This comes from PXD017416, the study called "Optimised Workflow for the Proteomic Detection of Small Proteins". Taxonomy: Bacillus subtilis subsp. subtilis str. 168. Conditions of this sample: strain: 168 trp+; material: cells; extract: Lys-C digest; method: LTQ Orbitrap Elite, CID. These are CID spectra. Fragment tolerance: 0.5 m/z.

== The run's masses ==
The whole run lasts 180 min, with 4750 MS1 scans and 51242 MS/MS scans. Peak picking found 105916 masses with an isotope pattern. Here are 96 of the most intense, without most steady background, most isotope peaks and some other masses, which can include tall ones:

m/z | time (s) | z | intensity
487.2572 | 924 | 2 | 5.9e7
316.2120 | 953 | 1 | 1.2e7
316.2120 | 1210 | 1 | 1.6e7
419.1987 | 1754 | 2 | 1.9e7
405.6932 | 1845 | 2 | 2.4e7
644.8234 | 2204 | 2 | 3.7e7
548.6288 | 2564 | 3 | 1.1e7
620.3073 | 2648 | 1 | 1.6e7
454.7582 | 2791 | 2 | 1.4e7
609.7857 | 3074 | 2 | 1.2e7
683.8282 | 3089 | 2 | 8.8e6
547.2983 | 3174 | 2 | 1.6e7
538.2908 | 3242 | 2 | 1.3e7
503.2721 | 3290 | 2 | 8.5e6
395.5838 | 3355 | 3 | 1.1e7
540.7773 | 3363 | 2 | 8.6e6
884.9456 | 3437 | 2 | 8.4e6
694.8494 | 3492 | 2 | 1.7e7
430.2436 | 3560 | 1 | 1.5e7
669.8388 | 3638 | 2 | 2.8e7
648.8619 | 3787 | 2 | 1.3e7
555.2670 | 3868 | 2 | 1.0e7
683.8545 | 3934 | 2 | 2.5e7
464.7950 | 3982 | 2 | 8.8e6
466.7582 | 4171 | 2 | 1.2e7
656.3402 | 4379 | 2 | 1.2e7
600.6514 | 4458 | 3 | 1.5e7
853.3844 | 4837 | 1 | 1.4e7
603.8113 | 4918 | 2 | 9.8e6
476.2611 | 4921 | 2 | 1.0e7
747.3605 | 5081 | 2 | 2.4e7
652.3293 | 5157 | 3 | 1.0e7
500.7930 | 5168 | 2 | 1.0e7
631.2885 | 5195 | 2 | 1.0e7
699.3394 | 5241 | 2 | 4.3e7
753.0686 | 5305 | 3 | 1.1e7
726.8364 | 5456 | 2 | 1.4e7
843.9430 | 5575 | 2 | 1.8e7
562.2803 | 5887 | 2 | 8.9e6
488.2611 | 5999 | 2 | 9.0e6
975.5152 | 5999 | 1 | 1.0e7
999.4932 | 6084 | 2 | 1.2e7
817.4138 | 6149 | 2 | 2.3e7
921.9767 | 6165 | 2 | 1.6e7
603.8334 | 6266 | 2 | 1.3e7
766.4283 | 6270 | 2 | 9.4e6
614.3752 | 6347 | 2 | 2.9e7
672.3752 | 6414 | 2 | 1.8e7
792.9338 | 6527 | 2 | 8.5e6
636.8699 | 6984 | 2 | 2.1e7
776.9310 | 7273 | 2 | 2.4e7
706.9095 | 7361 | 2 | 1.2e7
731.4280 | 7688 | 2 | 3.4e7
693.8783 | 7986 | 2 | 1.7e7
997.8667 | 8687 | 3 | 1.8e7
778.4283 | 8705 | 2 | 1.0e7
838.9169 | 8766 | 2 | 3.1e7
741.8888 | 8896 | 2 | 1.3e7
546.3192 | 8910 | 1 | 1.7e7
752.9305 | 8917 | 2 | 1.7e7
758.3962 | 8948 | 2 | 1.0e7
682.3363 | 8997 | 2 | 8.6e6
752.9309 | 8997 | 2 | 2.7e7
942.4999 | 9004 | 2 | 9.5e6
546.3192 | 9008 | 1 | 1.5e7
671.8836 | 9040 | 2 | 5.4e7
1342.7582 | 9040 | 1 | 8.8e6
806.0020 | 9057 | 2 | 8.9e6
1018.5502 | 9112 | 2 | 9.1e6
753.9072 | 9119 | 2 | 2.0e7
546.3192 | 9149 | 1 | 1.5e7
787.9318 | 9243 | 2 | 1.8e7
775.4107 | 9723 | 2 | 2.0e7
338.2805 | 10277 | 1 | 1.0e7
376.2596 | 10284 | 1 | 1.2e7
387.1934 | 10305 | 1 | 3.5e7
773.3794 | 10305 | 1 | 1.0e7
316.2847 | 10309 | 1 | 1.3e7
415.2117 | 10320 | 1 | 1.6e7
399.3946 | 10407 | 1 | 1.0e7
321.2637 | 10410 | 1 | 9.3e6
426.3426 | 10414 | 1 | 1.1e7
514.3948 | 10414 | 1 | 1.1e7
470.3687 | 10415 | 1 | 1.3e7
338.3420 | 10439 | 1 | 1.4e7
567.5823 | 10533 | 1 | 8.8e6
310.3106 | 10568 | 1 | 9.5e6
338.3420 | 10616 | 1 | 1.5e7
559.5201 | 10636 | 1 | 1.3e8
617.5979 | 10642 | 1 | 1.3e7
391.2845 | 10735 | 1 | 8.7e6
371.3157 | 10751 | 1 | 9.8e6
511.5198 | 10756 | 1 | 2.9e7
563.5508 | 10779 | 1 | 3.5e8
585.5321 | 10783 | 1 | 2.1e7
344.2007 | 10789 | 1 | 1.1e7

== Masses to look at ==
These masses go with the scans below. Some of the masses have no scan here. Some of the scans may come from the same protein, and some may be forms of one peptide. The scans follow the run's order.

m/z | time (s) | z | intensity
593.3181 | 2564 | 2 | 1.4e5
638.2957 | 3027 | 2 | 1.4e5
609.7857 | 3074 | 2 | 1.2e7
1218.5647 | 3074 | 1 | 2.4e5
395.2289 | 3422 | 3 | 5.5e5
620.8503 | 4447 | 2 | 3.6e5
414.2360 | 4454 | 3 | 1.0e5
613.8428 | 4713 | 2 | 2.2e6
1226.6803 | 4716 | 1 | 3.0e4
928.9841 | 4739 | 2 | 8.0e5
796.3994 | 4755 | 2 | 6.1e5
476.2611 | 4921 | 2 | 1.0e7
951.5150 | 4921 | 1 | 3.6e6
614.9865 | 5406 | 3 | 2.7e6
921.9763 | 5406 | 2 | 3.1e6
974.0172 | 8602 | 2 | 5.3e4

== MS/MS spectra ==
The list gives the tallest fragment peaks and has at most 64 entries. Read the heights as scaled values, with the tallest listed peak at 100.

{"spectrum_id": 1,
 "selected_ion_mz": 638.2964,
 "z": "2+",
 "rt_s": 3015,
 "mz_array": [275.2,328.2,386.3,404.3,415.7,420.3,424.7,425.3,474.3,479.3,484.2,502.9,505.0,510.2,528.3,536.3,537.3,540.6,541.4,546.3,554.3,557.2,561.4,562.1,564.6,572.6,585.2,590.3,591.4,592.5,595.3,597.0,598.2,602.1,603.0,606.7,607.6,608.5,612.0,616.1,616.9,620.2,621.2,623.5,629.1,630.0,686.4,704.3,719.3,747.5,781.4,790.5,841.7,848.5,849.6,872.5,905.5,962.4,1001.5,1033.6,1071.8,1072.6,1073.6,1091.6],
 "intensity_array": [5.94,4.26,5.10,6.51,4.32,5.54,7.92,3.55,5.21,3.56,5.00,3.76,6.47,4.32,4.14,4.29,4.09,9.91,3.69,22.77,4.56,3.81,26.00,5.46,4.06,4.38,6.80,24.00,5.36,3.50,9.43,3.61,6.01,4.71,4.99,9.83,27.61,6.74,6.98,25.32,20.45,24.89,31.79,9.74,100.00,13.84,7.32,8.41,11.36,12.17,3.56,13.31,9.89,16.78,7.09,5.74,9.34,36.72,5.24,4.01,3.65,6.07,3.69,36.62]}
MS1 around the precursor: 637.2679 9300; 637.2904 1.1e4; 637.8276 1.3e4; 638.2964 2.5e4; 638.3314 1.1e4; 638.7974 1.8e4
Ion assignments: no assignments
Rank 1: no reliable match

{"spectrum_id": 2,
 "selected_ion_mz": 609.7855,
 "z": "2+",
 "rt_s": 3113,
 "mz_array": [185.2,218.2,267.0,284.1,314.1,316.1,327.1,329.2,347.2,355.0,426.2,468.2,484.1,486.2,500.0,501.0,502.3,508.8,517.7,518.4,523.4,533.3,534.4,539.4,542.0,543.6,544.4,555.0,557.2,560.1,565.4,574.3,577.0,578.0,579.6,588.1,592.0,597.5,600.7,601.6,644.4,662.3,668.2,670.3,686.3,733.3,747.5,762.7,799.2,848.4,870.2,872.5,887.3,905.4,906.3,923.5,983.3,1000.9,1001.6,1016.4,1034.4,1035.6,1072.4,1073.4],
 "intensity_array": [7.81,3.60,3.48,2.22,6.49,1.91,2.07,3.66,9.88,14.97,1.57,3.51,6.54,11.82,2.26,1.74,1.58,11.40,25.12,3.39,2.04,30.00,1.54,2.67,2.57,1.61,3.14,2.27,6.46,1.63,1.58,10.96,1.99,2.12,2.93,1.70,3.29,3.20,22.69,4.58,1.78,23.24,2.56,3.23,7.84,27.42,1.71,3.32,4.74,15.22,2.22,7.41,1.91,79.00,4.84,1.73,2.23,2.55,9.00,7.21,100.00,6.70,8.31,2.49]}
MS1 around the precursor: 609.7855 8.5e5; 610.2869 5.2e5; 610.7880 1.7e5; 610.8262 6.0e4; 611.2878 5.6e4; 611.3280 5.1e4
Ion assignments:
218.2 y2
347.2 y3
533.3 y4
662.3 y5
733.3 y6
848.4 y7
905.4 y8
1034.4 y9
517.7 y9 2+
574.3 y10 2+
185.2 b2
314.1 b3
486.2 b5
557.2 b6
686.3 b7
872.5 b8
1001.6 b9
1072.4 b10
329.2 y3-H2O
1016.4 y9-H2O
508.8 y9-H2O 2+
468.2 b5-H2O
539.4 b6-H2O
668.2 b7-H2O
983.3 b9-H2O
600.7 precursor-H2O 2+
534.4 y4 M+1
906.3 y8 M+1
1035.6 y9 M+1
1073.4 b10 M+1
Rank 1: ALEGDAEWEAK
Probability correct: 99%
Other contenders: none found
Source protein: Elongation factor Tu (tuf, P33166)

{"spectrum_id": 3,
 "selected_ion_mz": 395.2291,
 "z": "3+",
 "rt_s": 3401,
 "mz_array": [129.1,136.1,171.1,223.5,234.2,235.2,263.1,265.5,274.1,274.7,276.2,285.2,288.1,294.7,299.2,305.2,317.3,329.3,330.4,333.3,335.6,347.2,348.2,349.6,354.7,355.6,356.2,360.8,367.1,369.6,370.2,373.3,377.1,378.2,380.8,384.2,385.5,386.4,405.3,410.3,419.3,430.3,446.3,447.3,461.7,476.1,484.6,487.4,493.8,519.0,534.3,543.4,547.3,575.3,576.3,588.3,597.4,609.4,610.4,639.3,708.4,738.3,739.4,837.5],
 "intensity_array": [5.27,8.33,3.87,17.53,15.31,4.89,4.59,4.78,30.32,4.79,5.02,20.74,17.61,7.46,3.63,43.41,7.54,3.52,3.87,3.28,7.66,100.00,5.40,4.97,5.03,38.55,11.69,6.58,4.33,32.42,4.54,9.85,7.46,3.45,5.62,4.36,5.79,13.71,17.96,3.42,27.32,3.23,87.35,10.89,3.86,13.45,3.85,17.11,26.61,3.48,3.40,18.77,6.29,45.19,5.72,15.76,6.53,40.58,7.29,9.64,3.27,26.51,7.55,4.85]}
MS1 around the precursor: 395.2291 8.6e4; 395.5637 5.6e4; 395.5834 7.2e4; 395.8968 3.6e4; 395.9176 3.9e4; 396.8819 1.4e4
Ion assignments:
234.2 y2
446.3 y4
223.5 y4 2+
609.4 y5
305.2 y5 2+
708.4 y6
354.7 y6 2+
276.2 b2
575.3 b5
288.1 b5 2+
738.3 b6
369.6 b6 2+
129.1 y1-H2O
347.2 y3 or b3
419.3 y7 2+ or b7 2+
476.1 b8 2+ or b4
136.1 imm. Y
447.3 y4 M+1
576.3 b5 M+1
610.4 y5 M+1
739.4 b6 M+1
Rank 1: FKAEVYVLSK
Probability correct: 99%
Other contenders: none found
Source protein: Elongation factor Tu (tuf, P33166)

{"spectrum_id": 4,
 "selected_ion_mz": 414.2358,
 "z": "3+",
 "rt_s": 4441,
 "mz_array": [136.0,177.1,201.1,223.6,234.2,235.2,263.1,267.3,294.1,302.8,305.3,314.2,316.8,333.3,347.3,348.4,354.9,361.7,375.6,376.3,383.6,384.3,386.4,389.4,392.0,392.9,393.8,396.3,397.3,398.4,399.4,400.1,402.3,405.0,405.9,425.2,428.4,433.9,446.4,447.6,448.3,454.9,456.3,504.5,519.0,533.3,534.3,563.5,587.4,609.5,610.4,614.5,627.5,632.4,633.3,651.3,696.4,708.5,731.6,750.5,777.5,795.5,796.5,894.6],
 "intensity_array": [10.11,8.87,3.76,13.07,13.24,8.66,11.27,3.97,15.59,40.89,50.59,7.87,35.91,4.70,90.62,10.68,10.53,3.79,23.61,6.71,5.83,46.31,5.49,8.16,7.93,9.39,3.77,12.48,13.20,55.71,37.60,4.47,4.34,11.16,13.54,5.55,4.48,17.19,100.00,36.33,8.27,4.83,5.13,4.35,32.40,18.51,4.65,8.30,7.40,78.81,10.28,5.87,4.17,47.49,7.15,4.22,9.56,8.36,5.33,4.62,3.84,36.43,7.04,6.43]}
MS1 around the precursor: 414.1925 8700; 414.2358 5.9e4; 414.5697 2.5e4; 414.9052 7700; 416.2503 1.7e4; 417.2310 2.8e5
Ion assignments: no assignments
Rank 1: unidentified

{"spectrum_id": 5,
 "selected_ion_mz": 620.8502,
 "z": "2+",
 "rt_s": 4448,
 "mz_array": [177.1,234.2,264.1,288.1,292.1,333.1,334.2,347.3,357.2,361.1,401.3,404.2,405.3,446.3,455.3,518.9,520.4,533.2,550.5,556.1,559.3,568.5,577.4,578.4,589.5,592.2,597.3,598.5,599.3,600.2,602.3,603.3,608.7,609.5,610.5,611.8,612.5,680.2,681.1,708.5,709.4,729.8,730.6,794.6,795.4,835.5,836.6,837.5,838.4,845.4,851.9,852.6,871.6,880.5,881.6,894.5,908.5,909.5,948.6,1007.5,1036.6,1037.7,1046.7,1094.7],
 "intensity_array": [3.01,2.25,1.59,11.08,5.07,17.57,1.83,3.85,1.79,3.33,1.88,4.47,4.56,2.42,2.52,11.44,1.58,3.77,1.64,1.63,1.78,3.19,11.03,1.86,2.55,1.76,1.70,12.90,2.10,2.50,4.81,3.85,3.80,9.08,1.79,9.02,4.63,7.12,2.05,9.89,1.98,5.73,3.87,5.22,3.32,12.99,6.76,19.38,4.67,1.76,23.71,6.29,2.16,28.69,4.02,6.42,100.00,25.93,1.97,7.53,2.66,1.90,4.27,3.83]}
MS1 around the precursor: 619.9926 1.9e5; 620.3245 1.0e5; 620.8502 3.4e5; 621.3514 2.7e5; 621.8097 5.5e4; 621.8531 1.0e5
Relative to scan 3, the neutral mass is about 57.02 Da heavier. Shared peaks include scan 3's y2, y4, y5 and y6. Moved by the same mass: that scan's b2 to 333.1.
Ion assignments:
234.2 y2
347.3 y3
446.3 y4
609.5 y5
708.5 y6
837.5 y7
908.5 y8
1036.6 y9
518.9 y9 2+
333.1 b2
404.2 b3
533.2 b4
894.5 b7
1007.5 b8
1094.7 b9
177.1 a1
611.8 precursor-H2O 2+
610.5 y5 M+1
709.4 y6 M+1
838.4 y7 M+1
909.5 y8 M+1
1037.7 y9 M+1
Rank 1: (+57.02)-FKAEVYVLSK
Probability correct: 85%
Other contenders: something unlisted - 15%
Source protein: Elongation factor Tu (tuf, P33166)

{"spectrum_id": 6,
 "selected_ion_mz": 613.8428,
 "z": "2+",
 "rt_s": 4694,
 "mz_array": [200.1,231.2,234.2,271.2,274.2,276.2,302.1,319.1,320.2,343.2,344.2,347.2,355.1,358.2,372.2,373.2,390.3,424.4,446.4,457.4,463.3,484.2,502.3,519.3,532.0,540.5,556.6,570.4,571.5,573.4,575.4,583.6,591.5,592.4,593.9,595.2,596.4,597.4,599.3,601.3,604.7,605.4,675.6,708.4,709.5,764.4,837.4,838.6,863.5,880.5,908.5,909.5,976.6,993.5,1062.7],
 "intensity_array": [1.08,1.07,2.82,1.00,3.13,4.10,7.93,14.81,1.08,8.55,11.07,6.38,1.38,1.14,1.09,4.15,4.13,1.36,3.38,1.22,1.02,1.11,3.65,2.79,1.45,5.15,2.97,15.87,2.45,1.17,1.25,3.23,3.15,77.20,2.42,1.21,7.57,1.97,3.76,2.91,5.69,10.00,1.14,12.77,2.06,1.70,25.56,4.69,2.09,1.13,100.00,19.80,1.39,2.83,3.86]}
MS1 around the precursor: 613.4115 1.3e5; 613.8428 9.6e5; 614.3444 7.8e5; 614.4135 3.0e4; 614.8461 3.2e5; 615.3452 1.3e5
Relative to scan 5, the neutral mass is about 14.01 Da lighter. Shared peaks include scan 5's y2, y3, y4, y6, y7 and y8. Moved by the same mass: scan 5's b2 to 319.1, b3 to 390.3, b4 to 519.3, b7 to 880.5, b8 to 993.5.
Ion assignments:
234.2 y2
347.2 y3
446.4 y4
708.4 y6
837.4 y7
908.5 y8
540.5 y9 2+
319.1 b2
390.3 b3
519.3 b4
880.5 b7
993.5 b8
591.5 y5-H2O
592.4 y5-NH3
302.1 b2-NH3
373.2 b3-NH3
502.3 b4-NH3
601.3 b5-NH3
863.5 b7-NH3
709.5 y6 M+1
838.6 y7 M+1
909.5 y8 M+1
Rank 1: FK(+43.01)AEVYVLSK
Probability correct: 85%
Other contenders: something unlisted - 15%
Source protein: Elongation factor Tu (tuf, P33166)

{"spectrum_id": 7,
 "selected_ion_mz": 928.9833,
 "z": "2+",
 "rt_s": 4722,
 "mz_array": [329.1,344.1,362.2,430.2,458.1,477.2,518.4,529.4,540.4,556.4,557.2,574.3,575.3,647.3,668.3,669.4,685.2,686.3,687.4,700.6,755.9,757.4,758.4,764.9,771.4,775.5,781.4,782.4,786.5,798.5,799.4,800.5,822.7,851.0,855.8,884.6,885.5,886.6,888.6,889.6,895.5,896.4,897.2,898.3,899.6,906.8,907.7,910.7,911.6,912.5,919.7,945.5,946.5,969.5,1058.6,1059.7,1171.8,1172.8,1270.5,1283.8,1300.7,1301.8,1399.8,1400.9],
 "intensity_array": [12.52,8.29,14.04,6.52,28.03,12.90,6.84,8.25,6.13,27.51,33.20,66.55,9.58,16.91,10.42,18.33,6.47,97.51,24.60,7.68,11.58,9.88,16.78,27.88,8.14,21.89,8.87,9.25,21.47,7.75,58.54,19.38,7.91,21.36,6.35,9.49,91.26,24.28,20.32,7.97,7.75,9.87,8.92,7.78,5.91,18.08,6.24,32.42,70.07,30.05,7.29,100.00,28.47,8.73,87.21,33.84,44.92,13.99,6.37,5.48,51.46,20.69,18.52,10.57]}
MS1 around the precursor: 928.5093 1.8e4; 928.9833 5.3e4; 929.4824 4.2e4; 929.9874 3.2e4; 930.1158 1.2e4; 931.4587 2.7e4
Ion assignments:
518.4 y4
647.3 y5
775.5 y6
888.6 y7
945.5 y8
1058.6 y9
1171.8 y10
1300.7 y11
1399.8 y12
700.6 y12 2+
764.9 y13 2+
822.7 y14 2+
851.0 y15 2+
329.1 b3
458.1 b4
557.2 b5
686.3 b6
799.4 b7
969.5 b9
757.4 y6-H2O
758.4 y6-NH3
1283.8 y11-NH3
755.9 y13-H2O 2+
668.3 b6-H2O
781.4 b7-H2O
782.4 b7-NH3
895.5 b8-NH3
430.2 a4
771.4 a7
687.4 b6 M+1
800.5 b7 M+1
889.6 y7 M+1
946.5 y8 M+1
1059.7 y9 M+1
1172.8 y10 M+1
1301.8 y11 M+1
1400.9 y12 M+1
Rank 1: (+57.02)-VGDEVEIIGLQEENKK
Probability correct: 75%
Other contenders: something unlisted - 25%
Source protein: Elongation factor Tu (tuf, P33166), if the peptide is right

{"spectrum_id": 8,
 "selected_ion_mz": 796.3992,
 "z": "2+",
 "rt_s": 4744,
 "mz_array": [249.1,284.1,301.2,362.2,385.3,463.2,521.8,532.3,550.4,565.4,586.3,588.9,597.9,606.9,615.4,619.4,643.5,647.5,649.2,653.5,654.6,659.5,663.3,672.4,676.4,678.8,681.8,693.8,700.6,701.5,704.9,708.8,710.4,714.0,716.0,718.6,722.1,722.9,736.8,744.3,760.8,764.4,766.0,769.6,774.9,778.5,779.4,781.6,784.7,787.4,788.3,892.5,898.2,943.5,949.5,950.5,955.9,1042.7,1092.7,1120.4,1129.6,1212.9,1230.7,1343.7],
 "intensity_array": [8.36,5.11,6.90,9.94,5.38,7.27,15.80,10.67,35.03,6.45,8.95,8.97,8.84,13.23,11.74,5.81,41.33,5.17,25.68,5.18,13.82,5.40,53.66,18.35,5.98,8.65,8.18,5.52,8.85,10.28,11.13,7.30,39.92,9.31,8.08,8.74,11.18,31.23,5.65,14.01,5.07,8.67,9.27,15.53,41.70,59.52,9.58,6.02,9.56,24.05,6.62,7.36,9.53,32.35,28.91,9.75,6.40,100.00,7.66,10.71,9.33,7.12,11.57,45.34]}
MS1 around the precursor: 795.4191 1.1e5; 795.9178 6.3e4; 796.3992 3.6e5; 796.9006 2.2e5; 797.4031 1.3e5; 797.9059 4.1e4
Ion assignments:
249.1 y2
362.2 y3
463.2 y4
550.4 y5
649.2 y6
892.5 y9
949.5 y10
653.5 y13 2+
710.4 y15 2+
643.5 b6
700.6 b7
943.5 b10
1042.7 b11
521.8 b11 2+
1129.6 b12
565.4 b12 2+
1230.7 b13
1343.7 b14
722.9 b15 2+
532.3 y5-H2O
615.4 a6
672.4 a7 or b14 2+
950.5 y10 M+1
Rank 1: (+43.01)-EGGRTVGSGVVSTITE
Probability correct: 85%
Other contenders: something unlisted - 15%
Source protein: Elongation factor Tu (tuf, P33166)

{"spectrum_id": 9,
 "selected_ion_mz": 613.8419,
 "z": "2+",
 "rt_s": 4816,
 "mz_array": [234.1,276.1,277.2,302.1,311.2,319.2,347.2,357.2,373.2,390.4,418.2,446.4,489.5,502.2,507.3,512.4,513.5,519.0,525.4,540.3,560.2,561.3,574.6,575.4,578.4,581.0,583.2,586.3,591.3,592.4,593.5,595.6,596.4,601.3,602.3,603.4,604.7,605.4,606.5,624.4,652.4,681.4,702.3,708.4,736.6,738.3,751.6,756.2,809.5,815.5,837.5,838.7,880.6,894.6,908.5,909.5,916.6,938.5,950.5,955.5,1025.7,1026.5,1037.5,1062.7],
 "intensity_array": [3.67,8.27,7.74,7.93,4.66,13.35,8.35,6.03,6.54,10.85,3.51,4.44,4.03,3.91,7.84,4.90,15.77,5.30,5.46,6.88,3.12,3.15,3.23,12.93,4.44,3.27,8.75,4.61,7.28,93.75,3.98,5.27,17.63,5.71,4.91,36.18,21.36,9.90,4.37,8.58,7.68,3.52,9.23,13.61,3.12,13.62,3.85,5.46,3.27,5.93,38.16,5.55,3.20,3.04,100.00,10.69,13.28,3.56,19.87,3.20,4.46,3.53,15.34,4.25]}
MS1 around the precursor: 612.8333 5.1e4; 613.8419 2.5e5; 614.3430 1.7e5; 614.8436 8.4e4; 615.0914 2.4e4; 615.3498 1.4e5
Ion assignments: no assignments
Rank 1: no reliable match

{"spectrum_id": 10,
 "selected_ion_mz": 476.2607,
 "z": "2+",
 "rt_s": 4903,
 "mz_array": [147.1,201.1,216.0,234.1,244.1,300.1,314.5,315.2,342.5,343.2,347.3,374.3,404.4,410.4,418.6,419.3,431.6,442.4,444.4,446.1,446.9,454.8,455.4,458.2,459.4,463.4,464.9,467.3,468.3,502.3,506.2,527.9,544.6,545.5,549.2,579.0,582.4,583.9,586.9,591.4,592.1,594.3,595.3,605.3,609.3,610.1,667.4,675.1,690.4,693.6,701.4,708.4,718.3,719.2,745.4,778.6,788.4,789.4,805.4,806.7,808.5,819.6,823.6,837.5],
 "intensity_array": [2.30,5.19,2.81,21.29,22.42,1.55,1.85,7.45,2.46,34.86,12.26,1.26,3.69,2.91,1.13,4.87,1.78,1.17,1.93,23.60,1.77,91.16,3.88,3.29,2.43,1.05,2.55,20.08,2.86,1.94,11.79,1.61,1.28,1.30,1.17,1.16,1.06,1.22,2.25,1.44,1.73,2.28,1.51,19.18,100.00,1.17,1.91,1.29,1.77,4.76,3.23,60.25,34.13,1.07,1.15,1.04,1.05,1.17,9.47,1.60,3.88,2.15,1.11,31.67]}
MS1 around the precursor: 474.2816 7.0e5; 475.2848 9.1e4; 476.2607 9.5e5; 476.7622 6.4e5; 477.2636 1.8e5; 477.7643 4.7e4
Against scan 6, this peptide measures about 275.16 Da lighter. The peaks in common include that scan's y2, y3, y4, y6 and y7. Moved by the same mass: scan 6's b4 to 244.1 (b2 here), b7 to 605.3 (b5 here), b8 to 718.3 (b6 here).
Ion assignments:
147.1 y1
234.1 y2
347.3 y3
446.1 y4
609.3 y5
708.4 y6
837.5 y7
419.3 y7 2+
244.1 b2
343.2 b3
506.2 b4
605.3 b5
718.3 b6
805.4 b7
819.6 y7-H2O
410.4 y7-H2O 2+
315.2 a3
467.3 precursor-H2O 2+
446.9 y4 M+1
719.2 b6 M+1
Rank 1: (+43.01)-AEVYVLSK
Probability correct: 85%
Other contenders: something unlisted - 15%
Source protein: Elongation factor Tu (tuf, P33166)

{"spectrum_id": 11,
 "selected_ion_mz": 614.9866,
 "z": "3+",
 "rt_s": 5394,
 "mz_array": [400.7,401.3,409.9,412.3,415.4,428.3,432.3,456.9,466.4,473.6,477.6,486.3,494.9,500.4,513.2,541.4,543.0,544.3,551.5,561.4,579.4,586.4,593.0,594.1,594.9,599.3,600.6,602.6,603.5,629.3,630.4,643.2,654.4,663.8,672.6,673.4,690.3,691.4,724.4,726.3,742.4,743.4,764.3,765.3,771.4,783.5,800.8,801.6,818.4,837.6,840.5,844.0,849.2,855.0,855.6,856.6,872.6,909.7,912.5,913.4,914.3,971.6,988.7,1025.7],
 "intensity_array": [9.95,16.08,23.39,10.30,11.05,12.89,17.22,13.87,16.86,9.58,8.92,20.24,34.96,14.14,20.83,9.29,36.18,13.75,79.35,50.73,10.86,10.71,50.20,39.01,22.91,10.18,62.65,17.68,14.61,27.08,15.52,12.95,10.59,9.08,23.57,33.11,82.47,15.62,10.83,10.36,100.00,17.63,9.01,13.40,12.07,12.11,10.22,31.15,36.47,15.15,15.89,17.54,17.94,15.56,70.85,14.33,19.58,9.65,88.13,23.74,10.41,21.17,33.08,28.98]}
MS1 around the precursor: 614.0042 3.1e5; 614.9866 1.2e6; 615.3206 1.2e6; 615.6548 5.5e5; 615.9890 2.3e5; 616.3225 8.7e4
Ion assignments:
432.3 y3
561.4 y4
690.3 y5
818.4 y6
988.7 y8
494.9 y8 2+
551.5 y9 2+
672.6 y11 2+
844.0 y14 2+
872.6 y15 2+
401.3 b4
500.4 b5
629.3 b6
742.4 b7
855.6 b8
428.3 b8 2+
912.5 b9
456.9 b9 2+
1025.7 b10
849.2 b15 2+
544.3 y4-NH3
724.4 b7-H2O
691.4 y5 M+1
743.4 b7 M+1
856.6 b8 M+1
913.4 b9 M+1
Rank 1: VGDEVEIIGLQEENK(+43.01)K
Probability correct: 90%
Other contenders: none found
Source protein: Elongation factor Tu (tuf, P33166)

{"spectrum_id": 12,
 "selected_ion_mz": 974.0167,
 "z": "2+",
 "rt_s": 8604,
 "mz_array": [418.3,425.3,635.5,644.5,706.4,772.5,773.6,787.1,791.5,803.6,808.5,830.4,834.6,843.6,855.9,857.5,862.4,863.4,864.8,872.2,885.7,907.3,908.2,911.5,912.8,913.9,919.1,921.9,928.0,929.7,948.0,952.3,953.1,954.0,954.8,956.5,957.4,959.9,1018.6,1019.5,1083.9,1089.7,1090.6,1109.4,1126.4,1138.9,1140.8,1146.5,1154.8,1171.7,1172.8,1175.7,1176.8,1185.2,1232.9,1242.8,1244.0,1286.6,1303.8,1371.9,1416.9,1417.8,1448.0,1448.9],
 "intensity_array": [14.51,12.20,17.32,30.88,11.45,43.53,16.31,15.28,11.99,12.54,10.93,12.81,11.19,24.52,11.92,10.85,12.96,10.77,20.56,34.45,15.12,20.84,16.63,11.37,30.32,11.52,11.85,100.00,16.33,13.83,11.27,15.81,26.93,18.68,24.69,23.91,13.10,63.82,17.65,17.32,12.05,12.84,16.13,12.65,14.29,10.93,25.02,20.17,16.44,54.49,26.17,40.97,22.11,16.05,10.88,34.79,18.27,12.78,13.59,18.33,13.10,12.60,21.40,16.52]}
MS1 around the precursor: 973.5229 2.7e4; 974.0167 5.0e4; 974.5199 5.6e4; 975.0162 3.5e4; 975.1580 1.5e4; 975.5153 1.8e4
Ion assignments:
418.3 y4
644.5 y6
772.5 y8
885.7 y9
1171.7 y12
1242.8 y13
1371.9 y14
803.6 y16 2+
1175.7 b11
1303.8 b13
1416.9 b14
872.2 b17 2+
921.9 b18 2+
773.6 y8 M+1
1172.8 y12 M+1
1176.8 b11 M+1
1244.0 y13 M+1
1417.8 b14 M+1
Rank 1: LLDYAEAGDNIGALLRGVS
Probability correct: 99%
Other contenders: none found
Source protein: Elongation factor Tu (tuf, P33166)

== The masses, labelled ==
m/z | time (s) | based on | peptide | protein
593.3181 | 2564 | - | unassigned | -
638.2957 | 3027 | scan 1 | unassigned | -
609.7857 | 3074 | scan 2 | ALEGDAEWEAK | tuf
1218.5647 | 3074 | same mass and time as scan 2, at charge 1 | ALEGDAEWEAK | tuf
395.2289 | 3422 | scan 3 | FKAEVYVLSK | tuf
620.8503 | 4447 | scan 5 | (+57.02)-FKAEVYVLSK | tuf
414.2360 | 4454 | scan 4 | unassigned | -
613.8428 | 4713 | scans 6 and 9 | FK(+43.01)AEVYVLSK | tuf
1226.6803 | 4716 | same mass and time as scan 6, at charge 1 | FK(+43.01)AEVYVLSK | tuf
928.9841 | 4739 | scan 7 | (+57.02)-VGDEVEIIGLQEENKK (uncertain) | tuf, if the peptide is right
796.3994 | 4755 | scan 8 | (+43.01)-EGGRTVGSGVVSTITE | tuf
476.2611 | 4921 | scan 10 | (+43.01)-AEVYVLSK | tuf
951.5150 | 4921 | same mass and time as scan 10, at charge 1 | (+43.01)-AEVYVLSK | tuf
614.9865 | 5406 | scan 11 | VGDEVEIIGLQEENK(+43.01)K | tuf
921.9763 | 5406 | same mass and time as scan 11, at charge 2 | VGDEVEIIGLQEENK(+43.01)K | tuf
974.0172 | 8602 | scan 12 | LLDYAEAGDNIGALLRGVS | tuf

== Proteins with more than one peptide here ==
- Scans 2, 3, 5, 6, 8, 10, 11 and 12: 6 peptides of Elongation factor Tu (tuf, P33166). These scans cover residues 179-189, 240-255, 267-285, 307-316 and 381-396 of its 396 residues. Scan 7 may belong here too.